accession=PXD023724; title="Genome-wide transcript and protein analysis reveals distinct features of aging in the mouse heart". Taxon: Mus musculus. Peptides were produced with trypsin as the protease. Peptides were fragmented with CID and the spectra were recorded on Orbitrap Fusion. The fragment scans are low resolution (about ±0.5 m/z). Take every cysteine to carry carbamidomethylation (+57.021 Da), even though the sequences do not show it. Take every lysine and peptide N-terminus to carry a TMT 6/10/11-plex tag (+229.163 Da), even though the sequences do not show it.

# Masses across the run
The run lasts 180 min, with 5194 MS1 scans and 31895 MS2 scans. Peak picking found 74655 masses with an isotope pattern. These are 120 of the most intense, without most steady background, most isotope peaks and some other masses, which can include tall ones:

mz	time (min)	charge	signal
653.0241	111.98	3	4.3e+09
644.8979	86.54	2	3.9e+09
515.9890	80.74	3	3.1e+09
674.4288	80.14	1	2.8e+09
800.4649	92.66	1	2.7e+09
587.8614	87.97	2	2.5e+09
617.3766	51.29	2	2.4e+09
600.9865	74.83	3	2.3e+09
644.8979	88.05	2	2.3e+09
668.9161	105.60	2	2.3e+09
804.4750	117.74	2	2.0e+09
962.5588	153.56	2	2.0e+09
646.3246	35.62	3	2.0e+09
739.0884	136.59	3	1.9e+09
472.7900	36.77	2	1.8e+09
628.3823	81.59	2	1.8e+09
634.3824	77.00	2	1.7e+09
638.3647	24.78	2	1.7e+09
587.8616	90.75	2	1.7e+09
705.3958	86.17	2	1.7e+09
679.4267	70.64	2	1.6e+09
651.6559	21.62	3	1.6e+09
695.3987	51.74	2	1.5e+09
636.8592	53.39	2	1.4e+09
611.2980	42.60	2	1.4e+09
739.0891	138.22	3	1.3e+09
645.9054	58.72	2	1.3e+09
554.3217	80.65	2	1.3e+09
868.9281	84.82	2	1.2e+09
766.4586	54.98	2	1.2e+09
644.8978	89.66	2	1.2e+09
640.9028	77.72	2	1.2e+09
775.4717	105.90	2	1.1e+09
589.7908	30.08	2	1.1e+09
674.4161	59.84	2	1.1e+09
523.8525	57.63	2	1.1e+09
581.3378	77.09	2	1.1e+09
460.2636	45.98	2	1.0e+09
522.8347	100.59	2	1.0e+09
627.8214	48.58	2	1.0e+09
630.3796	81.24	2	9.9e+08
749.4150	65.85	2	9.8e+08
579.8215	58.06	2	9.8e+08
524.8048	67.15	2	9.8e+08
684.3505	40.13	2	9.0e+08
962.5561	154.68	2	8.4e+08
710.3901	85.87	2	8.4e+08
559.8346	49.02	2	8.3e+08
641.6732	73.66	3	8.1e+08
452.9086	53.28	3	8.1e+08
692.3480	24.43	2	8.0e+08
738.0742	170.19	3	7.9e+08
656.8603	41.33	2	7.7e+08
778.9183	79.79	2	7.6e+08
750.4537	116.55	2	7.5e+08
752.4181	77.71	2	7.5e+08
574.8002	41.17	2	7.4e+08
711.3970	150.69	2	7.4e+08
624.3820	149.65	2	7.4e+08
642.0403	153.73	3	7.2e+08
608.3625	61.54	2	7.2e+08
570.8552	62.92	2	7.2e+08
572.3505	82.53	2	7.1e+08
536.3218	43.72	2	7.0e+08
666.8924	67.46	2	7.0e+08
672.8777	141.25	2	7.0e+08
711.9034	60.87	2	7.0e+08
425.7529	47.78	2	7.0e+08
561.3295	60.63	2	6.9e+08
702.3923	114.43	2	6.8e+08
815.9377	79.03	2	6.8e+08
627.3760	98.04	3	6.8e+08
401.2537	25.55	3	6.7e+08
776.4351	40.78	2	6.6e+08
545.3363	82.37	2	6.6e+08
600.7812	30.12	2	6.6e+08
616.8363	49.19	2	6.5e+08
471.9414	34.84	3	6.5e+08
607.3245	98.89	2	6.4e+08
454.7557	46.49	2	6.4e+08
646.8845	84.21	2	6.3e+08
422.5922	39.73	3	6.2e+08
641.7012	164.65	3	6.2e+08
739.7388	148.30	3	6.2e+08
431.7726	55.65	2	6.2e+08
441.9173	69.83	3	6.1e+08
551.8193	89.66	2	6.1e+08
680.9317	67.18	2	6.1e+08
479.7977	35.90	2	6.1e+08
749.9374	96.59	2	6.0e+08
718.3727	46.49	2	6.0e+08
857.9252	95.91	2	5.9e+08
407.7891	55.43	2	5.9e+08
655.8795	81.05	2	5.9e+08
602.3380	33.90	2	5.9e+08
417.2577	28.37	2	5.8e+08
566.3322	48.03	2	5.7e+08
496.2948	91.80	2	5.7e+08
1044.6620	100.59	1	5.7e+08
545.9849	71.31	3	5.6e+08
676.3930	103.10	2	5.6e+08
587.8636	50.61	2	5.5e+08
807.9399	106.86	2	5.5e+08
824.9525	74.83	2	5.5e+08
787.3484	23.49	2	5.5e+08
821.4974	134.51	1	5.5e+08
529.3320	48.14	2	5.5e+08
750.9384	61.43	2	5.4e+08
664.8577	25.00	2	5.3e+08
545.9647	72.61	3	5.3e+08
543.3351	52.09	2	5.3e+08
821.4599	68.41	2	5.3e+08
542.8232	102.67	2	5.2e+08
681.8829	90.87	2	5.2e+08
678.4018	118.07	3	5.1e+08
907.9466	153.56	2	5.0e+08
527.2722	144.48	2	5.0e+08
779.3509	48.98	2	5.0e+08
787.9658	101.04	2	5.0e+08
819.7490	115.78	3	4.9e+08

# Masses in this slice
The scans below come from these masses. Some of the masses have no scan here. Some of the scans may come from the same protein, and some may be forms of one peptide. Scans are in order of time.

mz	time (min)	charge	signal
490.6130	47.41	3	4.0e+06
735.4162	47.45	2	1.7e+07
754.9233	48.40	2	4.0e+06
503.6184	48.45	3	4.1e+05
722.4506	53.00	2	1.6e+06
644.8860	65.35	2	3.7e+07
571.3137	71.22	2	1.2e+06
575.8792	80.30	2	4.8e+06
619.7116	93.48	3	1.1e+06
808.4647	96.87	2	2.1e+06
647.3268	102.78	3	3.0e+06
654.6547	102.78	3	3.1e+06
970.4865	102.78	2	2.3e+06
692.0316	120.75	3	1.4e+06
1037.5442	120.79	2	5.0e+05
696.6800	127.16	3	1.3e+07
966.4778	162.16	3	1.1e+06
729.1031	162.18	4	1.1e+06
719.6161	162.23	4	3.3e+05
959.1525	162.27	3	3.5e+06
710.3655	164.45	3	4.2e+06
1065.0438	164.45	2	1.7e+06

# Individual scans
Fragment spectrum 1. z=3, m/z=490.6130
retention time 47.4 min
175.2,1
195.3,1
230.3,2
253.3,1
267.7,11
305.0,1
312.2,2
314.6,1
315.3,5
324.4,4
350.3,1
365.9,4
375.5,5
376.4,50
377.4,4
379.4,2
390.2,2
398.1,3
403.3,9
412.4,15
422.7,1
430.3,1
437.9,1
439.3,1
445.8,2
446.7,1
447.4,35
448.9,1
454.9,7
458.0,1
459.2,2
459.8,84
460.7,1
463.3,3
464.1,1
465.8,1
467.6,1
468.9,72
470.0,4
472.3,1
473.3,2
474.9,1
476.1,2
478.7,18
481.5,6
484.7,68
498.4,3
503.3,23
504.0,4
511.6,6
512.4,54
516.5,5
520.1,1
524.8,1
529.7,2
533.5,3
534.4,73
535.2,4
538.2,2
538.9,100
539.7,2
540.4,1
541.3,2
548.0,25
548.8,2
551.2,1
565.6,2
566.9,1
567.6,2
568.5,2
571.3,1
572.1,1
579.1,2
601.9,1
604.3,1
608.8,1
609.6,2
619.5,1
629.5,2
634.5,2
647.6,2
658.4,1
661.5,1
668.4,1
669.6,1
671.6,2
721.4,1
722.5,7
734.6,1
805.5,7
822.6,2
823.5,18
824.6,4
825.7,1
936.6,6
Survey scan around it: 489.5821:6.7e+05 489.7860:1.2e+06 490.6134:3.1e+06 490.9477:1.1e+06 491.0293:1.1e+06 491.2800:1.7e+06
Sequence: YAEETLSAK
Assignment confidence: very strong, 99%
Lower-ranked matches: none
Interpreted peaks: 267.7 is y3++ | 315.3 is y4-H2O++ | 324.4 is y4++ | 376.4 is y1 | 377.4 is y1 13C | 403.3 is b5-H2O++ | 412.4 is b5++ | 447.4 is y2 | 459.8 is b6-H2O++ | 468.9 is b6++ | 484.7 is precursor-H2O+++ | 503.3 is b7-H2O++ | 512.4 is b7++ | 516.5 is y3-H2O | 534.4 is y3 | 538.9 is b8-H2O++ or y8++ | 548.0 is b8++ | 647.6 is y4 | 722.5 is b4 | 805.5 is b5-H2O | 823.5 is b5 | 824.6 is b5 13C | 936.6 is b6

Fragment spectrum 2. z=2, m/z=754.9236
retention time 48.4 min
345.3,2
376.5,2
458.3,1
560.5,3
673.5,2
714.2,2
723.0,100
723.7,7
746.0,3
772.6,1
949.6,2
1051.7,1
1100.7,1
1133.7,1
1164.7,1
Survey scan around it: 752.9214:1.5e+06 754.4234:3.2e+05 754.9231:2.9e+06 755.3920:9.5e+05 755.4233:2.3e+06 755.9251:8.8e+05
Sequence: DLSQM[+15.9949]EALK
Assignment confidence: strong, 90%
Lower-ranked matches: none
Interpreted peaks: 345.3 is b1 | 376.5 is y1 | 560.5 is y3 | 673.5 is b4 | 746.0 is precursor-H2O++ | 949.6 is b6 | 1133.7 is b8

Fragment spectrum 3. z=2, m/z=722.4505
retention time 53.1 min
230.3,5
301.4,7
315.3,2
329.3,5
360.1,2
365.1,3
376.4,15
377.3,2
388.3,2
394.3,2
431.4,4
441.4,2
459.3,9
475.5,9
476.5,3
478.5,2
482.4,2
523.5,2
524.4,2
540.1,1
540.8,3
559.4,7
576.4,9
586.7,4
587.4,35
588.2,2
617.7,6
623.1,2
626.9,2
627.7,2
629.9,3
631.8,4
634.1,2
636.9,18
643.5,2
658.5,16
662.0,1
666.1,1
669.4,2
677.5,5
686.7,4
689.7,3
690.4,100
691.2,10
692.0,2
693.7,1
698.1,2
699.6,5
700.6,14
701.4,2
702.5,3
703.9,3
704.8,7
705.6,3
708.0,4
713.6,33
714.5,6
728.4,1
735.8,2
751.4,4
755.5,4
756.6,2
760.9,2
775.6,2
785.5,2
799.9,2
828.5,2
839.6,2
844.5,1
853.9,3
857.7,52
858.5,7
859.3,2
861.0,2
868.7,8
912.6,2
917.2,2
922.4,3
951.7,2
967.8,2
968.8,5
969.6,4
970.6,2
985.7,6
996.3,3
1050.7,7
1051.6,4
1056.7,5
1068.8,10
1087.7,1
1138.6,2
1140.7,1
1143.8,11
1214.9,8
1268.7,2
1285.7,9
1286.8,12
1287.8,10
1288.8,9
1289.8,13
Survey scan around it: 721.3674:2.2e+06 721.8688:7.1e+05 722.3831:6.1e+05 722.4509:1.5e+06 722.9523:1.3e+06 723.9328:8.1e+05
Sequence: ASAQPALTVK
Assignment confidence: very strong, 99%
Lower-ranked matches: none
Interpreted peaks: 301.4 is b1 | 376.4 is y1 | 377.3 is y1 13C | 431.4 is a3 | 459.3 is b3 | 475.5 is y2 | 476.5 is y2 13C | 576.4 is y3 | 587.4 is b4 | 689.7 is y4 | 713.6 is precursor-H2O++ | 755.5 is b6 | 756.6 is b6 13C | 857.7 is y6 | 858.5 is y6 13C | 868.7 is b7 | 968.8 is y7-NH3 | 985.7 is y7 | 1050.7 is b9-H2O | 1051.6 is b9-H2O 13C | 1056.7 is y8 | 1068.8 is b9 | 1143.8 is y9

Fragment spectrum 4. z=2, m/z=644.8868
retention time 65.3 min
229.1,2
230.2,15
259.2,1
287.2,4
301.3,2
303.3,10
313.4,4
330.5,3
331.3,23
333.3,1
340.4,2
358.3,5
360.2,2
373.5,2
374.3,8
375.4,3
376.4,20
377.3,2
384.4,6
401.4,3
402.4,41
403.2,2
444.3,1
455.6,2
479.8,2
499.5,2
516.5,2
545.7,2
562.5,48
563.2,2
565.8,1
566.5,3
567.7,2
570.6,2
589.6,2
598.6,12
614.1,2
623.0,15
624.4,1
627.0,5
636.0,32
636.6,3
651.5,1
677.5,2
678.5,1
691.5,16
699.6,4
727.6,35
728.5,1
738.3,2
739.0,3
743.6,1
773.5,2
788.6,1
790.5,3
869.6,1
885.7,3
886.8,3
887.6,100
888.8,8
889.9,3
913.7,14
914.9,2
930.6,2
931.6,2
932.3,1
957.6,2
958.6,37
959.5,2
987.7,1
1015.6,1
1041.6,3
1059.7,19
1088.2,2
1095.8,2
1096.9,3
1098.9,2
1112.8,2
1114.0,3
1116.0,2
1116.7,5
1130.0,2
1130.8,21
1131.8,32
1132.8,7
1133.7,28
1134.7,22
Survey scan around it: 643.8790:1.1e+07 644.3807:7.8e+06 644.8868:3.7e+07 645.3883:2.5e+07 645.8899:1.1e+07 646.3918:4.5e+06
Sequence: TAPVEWK
Assignment confidence: very strong, 99%
Lower-ranked matches: none
Interpreted peaks: 303.3 is a1 | 331.3 is b1 | 358.3 is y1-H2O | 374.3 is a2 | 376.4 is y1 | 377.3 is y1 13C | 384.4 is b2-H2O | 402.4 is b2 | 499.5 is b3 | 562.5 is y2 | 598.6 is b4 | 636.0 is precursor-H2O++ | 691.5 is y3 | 699.6 is a5 | 727.6 is b5 | 728.5 is b5 13C | 773.5 is y4-NH3 | 790.5 is y4 | 887.6 is y5 | 888.8 is y5 13C | 913.7 is b6 | 914.9 is b6 13C | 958.6 is y6 | 959.5 is y6 13C

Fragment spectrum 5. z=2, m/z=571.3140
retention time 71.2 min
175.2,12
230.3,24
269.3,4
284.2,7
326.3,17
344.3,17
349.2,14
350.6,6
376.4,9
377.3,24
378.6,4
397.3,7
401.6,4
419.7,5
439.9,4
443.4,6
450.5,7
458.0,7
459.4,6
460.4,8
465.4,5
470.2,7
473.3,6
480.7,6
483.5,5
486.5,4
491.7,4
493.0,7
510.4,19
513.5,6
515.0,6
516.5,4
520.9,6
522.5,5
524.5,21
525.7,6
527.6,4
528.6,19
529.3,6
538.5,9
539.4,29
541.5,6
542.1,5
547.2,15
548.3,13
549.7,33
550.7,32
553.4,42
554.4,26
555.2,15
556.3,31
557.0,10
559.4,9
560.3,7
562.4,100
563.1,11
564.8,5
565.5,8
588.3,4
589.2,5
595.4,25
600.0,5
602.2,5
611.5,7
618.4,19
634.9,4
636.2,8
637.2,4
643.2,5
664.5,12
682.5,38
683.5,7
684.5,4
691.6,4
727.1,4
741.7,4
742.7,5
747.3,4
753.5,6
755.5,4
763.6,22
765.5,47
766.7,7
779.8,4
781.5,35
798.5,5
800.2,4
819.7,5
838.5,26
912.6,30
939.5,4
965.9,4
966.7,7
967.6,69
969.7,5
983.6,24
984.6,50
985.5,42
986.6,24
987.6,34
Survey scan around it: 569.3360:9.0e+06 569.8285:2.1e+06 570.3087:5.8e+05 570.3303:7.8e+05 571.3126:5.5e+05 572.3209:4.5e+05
Sequence: FFASVGER
Assignment confidence: very strong, 99%
Lower-ranked matches: none
Interpreted peaks: 175.2 is y1 | 349.2 is a1 | 377.3 is b1 | 460.4 is y4 | 524.5 is b2 | 525.7 is b2 13C | 562.4 is precursor-H2O++ | 595.4 is b3 | 618.4 is y6 | 664.5 is b4-H2O | 682.5 is b4 | 683.5 is b4 13C | 753.5 is a5 | 763.6 is b5-H2O | 765.5 is y7 | 766.7 is y7 13C | 781.5 is b5 | 838.5 is b6 | 939.5 is a7 | 967.6 is b7

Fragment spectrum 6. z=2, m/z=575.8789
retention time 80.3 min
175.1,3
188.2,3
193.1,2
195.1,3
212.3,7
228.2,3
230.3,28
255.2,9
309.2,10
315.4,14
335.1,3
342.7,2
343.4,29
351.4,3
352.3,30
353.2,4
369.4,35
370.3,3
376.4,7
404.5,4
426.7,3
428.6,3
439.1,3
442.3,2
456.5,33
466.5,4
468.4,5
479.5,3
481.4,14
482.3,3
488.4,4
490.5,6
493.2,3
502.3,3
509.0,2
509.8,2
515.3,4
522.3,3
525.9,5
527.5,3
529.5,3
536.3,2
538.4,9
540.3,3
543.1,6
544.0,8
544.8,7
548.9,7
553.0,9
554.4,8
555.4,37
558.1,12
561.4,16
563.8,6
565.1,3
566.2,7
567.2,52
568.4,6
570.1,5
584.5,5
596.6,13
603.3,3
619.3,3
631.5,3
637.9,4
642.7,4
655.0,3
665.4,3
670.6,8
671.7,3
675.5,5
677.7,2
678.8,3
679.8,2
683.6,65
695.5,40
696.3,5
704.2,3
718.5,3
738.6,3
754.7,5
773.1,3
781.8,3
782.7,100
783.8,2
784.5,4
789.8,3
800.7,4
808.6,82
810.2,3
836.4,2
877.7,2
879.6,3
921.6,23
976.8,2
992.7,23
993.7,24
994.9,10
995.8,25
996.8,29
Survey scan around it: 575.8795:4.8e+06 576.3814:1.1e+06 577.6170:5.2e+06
Sequence: ILVQVPPR
Assignment confidence: very strong, 99%
Lower-ranked matches: none
Interpreted peaks: 255.2 is y2-NH3 | 315.4 is a1 | 343.4 is b1 | 351.4 is y3-H2O | 352.3 is y3-NH3 | 353.2 is y3-NH3 13C | 369.4 is y3 | 370.3 is y3 13C | 456.5 is b2 | 468.4 is y4 | 527.5 is a3 | 555.4 is b3 | 567.2 is precursor-H2O++ | 596.6 is y5 | 683.6 is b4 | 695.5 is y6 | 782.7 is b5 | 783.8 is b5 13C | 808.6 is y7 | 976.8 is b7

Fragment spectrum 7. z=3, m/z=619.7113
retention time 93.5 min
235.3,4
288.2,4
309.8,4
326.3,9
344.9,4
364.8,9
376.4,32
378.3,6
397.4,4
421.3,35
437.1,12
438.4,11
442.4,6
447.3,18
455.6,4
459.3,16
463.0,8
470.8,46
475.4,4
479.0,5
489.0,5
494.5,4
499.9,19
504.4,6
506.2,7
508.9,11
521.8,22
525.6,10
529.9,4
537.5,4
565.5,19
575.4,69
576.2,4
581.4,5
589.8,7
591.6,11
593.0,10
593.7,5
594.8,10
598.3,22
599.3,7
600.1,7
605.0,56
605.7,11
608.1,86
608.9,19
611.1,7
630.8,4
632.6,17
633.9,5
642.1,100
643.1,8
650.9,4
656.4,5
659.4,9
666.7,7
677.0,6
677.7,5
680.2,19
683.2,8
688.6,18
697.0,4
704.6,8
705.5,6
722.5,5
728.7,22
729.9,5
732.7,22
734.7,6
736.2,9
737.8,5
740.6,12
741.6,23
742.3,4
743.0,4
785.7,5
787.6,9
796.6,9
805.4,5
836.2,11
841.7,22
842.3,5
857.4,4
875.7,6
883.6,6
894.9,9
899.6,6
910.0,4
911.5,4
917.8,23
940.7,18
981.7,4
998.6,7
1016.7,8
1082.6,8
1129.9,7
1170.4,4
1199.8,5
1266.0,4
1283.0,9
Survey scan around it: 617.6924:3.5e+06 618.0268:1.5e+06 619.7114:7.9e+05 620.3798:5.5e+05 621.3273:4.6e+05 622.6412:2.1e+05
Sequence: TGQIVLVN[+0.9840]NIQAK
Assignment confidence: moderate, 70%
Lower-ranked matches: TGQIVLVNN[+0.9840]IQAK (very weak, 30%)
Interpreted peaks under the best match: 376.4 is y1 | 421.3 is b6++ | 447.3 is y2 | 459.3 is y6++ | 470.8 is b7++ | 508.9 is y7++ | 565.5 is y8++ | 575.4 is y3 | 642.1 is b10++ | 688.6 is y4 | 728.7 is b5 | 729.9 is b5 13C | 732.7 is b12-H2O++ | 741.6 is b12++ | 841.7 is b6 | 917.8 is y6 | 940.7 is b7 | 1016.7 is y7 | 1129.9 is y8 | 1283.0 is b10

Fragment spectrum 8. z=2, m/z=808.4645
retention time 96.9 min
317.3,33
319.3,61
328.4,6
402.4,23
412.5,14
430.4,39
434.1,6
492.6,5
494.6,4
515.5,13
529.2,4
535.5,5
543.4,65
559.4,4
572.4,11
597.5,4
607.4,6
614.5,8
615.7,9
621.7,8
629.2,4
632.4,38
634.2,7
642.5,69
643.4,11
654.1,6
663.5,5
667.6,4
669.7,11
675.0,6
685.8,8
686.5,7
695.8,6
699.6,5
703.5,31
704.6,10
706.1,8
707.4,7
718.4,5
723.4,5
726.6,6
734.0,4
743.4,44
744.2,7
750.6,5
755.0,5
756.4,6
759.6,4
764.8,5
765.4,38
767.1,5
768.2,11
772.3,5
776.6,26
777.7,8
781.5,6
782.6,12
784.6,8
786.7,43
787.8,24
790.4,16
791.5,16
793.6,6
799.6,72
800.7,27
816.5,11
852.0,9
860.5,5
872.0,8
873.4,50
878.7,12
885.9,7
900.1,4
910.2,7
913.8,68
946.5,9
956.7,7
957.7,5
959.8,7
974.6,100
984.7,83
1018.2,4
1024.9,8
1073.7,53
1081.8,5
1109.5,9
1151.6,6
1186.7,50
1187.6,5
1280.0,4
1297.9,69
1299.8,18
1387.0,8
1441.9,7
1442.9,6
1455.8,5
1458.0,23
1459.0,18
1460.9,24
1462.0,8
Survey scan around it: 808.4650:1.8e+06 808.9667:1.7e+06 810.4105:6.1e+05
Sequence: SLLVTGLAPTDSGR
Assignment confidence: very strong, 99%
Lower-ranked matches: none
Interpreted peaks: 317.3 is b1 | 319.3 is y3 | 402.4 is a2 | 412.5 is b2-H2O | 430.4 is b2 | 515.5 is a3 | 543.4 is b3 | 614.5 is a4 | 632.4 is y6 | 642.5 is b4 | 643.4 is b4 13C | 686.5 is y7-NH3 | 703.5 is y7 | 704.6 is y7 13C | 782.6 is b6-H2O | 799.6 is precursor-H2O++ | 816.5 is y8 | 873.4 is y9 | 913.8 is b7 | 974.6 is y10 | 984.7 is b8 | 1073.7 is y11 | 1081.8 is b9 | 1186.7 is y12 | 1187.6 is y12 13C | 1297.9 is b11 | 1299.8 is y13 | 1441.9 is b13 | 1442.9 is b13 13C

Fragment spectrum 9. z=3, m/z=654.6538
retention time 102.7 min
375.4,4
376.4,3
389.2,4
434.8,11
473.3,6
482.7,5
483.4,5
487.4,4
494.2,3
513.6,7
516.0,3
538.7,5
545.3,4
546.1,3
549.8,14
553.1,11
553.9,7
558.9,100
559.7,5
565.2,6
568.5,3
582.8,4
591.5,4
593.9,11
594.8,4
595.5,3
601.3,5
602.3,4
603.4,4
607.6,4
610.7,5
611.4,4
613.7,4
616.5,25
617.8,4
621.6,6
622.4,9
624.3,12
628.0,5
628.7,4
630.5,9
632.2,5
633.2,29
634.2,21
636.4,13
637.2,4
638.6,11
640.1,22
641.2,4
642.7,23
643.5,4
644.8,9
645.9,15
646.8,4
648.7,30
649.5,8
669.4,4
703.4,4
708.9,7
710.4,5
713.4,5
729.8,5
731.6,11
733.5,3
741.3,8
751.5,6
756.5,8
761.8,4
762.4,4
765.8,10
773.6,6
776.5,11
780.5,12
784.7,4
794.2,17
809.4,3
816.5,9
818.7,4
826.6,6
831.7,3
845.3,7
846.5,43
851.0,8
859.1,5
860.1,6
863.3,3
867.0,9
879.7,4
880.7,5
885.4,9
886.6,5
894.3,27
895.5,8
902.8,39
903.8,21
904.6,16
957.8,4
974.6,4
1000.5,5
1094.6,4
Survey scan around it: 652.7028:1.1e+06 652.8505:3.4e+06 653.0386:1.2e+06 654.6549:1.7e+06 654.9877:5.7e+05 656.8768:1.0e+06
Sequence: TTLGEDVMLSCELSR and a sodium ion in place of a proton (+21.982 Da), position not fixed by the fragments
Assignment confidence: strong, 90%
Lower-ranked matches: none
Interpreted peaks: 375.4 is y3 | 545.3 is b3 | 558.9 is y9++ | 616.5 is y10++ | 648.7 is precursor-H2O+++ | 731.6 is b5 | 765.8 is y13++ | 794.2 is b12++ | 816.5 is y14++ | 846.5 is b6 | 851.0 is b13++ | 885.4 is b14-H2O++ | 894.3 is b14++

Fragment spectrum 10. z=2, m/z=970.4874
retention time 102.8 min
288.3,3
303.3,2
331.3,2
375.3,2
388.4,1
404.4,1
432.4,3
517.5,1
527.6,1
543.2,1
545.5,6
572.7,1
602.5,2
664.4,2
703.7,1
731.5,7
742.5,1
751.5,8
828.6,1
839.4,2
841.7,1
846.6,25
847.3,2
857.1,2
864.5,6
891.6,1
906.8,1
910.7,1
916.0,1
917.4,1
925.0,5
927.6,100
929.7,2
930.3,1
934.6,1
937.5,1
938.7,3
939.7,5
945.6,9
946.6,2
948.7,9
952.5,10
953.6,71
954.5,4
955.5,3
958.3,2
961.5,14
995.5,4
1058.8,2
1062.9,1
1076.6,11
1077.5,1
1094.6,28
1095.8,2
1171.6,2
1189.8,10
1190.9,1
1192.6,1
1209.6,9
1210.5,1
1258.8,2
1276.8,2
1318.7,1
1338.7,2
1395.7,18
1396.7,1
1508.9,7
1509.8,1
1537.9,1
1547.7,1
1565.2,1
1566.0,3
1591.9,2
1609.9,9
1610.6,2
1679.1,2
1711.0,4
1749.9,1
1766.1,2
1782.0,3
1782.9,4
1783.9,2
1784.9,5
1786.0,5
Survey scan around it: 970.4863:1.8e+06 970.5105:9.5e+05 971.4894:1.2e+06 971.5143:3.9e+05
Compared with scan 9, the neutral mass is about 21.98 Da lighter. The peaks in common include scan 9's b3, b5, b6 and y3.
Sequence: TTLGEDVMLSCELSR
Assignment confidence: very strong, 99%
Lower-ranked matches: none
Interpreted peaks: 331.3 is b1 | 375.3 is y3 | 432.4 is b2 | 545.5 is b3 | 602.5 is b4 | 664.4 is y5 | 731.5 is b5 | 751.5 is y6 | 846.6 is b6 | 864.5 is y7 | 927.6 is b7-H2O | 945.6 is b7 | 946.6 is b7 13C | 961.5 is precursor-H2O++ | 995.5 is y8 | 1076.6 is b8 | 1077.5 is b8 13C | 1094.6 is y9 | 1095.8 is y9 13C | 1189.8 is b9 | 1190.9 is b9 13C | 1209.6 is y10 | 1210.5 is y10 13C | 1258.8 is b10-H2O | 1276.8 is b10 | 1338.7 is y11 | 1395.7 is y12 | 1396.7 is y12 13C | 1508.9 is y13 | 1509.8 is y13 13C | 1609.9 is y14 | 1679.1 is b13

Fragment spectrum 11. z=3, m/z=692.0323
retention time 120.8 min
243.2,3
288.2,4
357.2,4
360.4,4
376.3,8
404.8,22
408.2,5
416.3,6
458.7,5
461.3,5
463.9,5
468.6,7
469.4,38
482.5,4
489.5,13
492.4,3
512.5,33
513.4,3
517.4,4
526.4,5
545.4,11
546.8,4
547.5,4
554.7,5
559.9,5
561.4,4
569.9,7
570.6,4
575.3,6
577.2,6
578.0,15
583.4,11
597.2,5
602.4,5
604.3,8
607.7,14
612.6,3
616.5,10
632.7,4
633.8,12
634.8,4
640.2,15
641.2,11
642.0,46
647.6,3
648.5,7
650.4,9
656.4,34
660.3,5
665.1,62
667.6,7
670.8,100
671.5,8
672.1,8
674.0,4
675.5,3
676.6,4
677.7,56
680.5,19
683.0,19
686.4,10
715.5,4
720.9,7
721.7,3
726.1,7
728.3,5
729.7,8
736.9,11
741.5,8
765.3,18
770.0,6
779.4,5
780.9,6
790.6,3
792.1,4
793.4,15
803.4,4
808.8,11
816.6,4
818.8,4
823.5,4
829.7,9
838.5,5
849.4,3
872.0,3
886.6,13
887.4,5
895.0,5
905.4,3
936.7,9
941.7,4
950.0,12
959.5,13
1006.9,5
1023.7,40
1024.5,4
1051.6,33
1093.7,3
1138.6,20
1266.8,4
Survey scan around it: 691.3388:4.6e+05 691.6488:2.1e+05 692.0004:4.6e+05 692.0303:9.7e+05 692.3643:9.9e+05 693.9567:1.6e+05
Sequence: APAPELQDPFYAELQR
Assignment confidence: very strong, 99%
Lower-ranked matches: none
Interpreted peaks: 404.8 is b6++ | 416.3 is y3 | 469.4 is b3 | 512.5 is y8++ | 545.4 is y4 | 569.9 is y9++ | 616.5 is y5 | 633.8 is y10++ | 686.4 is precursor-H2O+++ | 790.6 is b6-H2O | 808.8 is b6 | 886.6 is b14++ | 936.7 is b7 | 1023.7 is y8 | 1051.6 is b8 | 1138.6 is y9 | 1266.8 is y10

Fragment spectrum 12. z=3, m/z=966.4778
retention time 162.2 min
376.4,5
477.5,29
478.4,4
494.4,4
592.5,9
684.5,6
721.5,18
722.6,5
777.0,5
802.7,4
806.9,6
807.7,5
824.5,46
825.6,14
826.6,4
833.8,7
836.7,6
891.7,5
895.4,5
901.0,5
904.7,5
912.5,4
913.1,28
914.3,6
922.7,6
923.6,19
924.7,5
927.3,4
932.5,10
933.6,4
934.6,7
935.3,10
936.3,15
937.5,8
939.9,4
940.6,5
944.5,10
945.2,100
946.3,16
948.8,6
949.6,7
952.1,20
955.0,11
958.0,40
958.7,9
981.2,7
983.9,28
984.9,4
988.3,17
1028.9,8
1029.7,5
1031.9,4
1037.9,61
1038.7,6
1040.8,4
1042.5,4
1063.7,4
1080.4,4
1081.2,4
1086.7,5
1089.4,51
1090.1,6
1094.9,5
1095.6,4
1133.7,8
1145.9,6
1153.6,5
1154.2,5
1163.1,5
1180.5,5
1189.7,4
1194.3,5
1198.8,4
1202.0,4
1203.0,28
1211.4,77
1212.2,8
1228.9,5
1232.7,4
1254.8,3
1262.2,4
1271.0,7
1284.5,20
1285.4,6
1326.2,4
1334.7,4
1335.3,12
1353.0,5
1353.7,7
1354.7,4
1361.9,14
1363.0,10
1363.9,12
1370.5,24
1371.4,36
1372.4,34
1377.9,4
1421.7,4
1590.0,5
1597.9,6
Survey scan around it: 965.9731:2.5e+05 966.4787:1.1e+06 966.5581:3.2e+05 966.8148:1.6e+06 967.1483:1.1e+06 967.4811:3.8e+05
Sequence: unknown

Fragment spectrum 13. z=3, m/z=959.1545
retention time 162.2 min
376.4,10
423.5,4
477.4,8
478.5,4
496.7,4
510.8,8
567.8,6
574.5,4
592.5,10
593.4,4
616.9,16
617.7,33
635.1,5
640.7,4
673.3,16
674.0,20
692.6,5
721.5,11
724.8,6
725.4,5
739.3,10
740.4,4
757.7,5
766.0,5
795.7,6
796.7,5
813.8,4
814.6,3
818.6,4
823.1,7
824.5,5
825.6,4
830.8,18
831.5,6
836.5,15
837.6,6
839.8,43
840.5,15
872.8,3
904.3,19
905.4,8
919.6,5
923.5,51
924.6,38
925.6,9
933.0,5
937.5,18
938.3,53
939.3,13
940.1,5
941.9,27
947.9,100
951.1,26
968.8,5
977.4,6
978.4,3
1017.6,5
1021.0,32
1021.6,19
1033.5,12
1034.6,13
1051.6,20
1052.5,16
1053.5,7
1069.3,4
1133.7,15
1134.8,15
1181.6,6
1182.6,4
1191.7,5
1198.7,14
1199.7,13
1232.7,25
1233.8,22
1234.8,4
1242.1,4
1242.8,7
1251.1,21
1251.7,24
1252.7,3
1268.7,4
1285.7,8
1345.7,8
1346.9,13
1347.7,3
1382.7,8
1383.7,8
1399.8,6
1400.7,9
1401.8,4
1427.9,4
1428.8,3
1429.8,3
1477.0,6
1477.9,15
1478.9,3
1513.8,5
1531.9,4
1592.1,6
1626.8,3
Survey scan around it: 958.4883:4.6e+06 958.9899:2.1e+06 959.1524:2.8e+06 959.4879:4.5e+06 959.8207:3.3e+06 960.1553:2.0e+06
Sequence: TYNTDVPLVLMNSFNTDEDTK
Assignment confidence: very strong, 99%
Lower-ranked matches: none
Interpreted peaks: 376.4 is y1 | 477.4 is y2 | 478.5 is y2 13C | 574.5 is y3-H2O | 592.5 is y3 | 593.4 is y3 13C | 616.9 is b9++ | 673.3 is b10++ | 721.5 is y4 | 739.3 is b11++ | 766.0 is y11++ | 824.5 is b5 | 836.5 is y5 | 837.6 is y5 13C | 839.8 is b13++ | 904.3 is b14-H2O++ | 923.5 is b6 | 924.6 is b6 13C | 937.5 is y6 | 1021.0 is b16++ | 1033.5 is y7-H2O | 1034.6 is y7-NH3 | 1051.6 is y7 | 1052.5 is y7 13C | 1133.7 is b8 or b18-H2O++ | 1134.8 is y18++ | 1181.6 is y8-NH3 | 1198.7 is y8 | 1199.7 is y8 13C | 1232.7 is b9 | 1233.8 is b9 13C | 1251.1 is b20++ | 1285.7 is y9 | 1345.7 is b10 | 1382.7 is y10-NH3 | 1383.7 is y10-NH3 13C | 1399.8 is y10 | 1477.0 is b11 | 1626.8 is y12-NH3

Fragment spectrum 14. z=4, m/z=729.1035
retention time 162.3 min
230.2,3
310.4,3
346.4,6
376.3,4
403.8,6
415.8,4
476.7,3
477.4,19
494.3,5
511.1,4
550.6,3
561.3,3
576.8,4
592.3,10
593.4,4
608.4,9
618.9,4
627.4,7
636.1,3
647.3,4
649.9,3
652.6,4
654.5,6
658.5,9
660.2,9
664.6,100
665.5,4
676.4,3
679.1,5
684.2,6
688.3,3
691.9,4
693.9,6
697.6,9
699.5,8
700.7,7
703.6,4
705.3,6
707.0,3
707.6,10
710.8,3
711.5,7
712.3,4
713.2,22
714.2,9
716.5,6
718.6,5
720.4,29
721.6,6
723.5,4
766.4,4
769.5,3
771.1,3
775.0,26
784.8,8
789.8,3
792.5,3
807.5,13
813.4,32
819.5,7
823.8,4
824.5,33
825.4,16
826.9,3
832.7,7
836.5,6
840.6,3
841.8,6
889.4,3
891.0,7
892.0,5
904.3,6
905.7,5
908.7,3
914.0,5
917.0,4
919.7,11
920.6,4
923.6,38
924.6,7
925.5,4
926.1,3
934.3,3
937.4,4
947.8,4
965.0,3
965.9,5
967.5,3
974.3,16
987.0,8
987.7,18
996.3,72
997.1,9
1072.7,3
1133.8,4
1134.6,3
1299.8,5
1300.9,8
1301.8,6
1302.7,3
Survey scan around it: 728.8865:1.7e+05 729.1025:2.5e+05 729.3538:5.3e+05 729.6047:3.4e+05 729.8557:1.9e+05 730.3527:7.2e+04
Sequence: no peptide assigned

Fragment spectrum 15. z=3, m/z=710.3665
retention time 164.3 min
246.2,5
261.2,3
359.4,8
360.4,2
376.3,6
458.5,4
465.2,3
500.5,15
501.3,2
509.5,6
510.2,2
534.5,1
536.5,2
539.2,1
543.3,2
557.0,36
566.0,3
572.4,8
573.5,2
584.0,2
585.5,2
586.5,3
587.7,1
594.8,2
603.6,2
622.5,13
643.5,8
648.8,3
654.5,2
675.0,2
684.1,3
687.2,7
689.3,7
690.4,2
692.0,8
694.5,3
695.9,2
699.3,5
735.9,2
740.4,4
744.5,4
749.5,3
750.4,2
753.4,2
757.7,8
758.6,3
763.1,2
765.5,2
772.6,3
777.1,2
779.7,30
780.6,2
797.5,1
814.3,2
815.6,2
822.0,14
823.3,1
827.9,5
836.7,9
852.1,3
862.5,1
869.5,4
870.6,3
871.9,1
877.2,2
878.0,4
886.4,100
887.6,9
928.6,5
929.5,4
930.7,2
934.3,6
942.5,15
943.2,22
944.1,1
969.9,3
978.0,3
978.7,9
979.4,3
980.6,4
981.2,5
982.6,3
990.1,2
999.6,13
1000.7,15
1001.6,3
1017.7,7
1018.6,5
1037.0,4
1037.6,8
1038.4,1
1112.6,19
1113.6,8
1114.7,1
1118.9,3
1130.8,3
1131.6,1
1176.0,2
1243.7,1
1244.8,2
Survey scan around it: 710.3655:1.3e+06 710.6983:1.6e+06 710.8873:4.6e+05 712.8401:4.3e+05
Sequence: ELNHYLEAEKSCR with a sodium ion in place of a proton (+21.982 Da) (unlocalised)
Assignment confidence: strong, 90%
Lower-ranked matches: none
Interpreted peaks: 359.4 is b1 | 360.4 is b1 13C | 500.5 is b6++ | 557.0 is y7-H2O++ | 566.0 is y7++ | 586.5 is b3 | 622.5 is y8++ | 772.6 is y10++ | 779.7 is y4 | 780.6 is y4 13C | 869.5 is b5-NH3 | 870.6 is b5-NH3 13C | 886.4 is b5 or y12++ | 999.6 is b6 | 1112.6 is y7-H2O | 1113.6 is y7-H2O 13C | 1130.8 is y7 | 1131.6 is y7 13C

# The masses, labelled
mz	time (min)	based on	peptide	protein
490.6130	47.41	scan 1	YAEETLSAK	Obscn
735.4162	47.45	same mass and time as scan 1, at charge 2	YAEETLSAK	Obscn
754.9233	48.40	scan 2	DLSQM[+15.9949]EALK	Dysf
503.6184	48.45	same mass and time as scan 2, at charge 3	DLSQM[+15.9949]EALK	Dysf
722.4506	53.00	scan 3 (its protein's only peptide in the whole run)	ASAQPALTVK	Uncharacterized protein C19orf47 homolog (Q8R3Y5) (rests on one peptide)
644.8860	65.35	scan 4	TAPVEWK	Obscn
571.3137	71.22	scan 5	FFASVGER	Dysf
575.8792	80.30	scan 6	ILVQVPPR	Obscn
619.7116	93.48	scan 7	TGQIVLVN[+0.9840]NIQAK (site uncertain)	Dhrs7c
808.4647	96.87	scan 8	SLLVTGLAPTDSGR	Obscn
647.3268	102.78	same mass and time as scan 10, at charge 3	TTLGEDVMLSCELSR	Obscn
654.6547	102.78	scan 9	TTLGEDVMLSCELSR, carrying a sodium ion in place of a proton (+21.982 Da) at an undetermined site	Obscn
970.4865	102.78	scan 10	TTLGEDVMLSCELSR	Obscn
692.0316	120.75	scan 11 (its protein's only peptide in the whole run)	APAPELQDPFYAELQR	Synpo2l (rests on one peptide)
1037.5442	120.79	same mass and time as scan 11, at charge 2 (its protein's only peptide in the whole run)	APAPELQDPFYAELQR	Synpo2l (rests on one peptide)
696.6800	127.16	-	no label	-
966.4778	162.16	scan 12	no label	-
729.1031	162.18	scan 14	no label	-
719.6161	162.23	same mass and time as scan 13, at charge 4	TYNTDVPLVLMNSFNTDEDTK	Ugp2
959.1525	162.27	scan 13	TYNTDVPLVLMNSFNTDEDTK	Ugp2
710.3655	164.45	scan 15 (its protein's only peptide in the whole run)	ELNHYLEAEKSCR + a sodium ion in place of a proton (+21.982 Da) (site open)	Rabep1 (rests on one peptide)
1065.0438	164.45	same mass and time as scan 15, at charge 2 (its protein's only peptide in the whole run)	ELNHYLEAEKSCR, carrying a sodium ion in place of a proton (+21.982 Da) at an undetermined site	Rabep1 (rests on one peptide)

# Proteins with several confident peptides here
- Scans 1, 4, 6, 8, 9 and 10: 5 peptides of Obscurin (Obscn, A2AAJ9). These scans cover residues 3270-3284, 4157-4163, 5904-5917, 6756-6764 and 7051-7058 of its 8886 residues.
- Scans 2 and 5: 2 peptides of Dysferlin (Dysf, Q9ESD7). These scans cover residues 1059-1067 and 1491-1498 of its 2090 residues.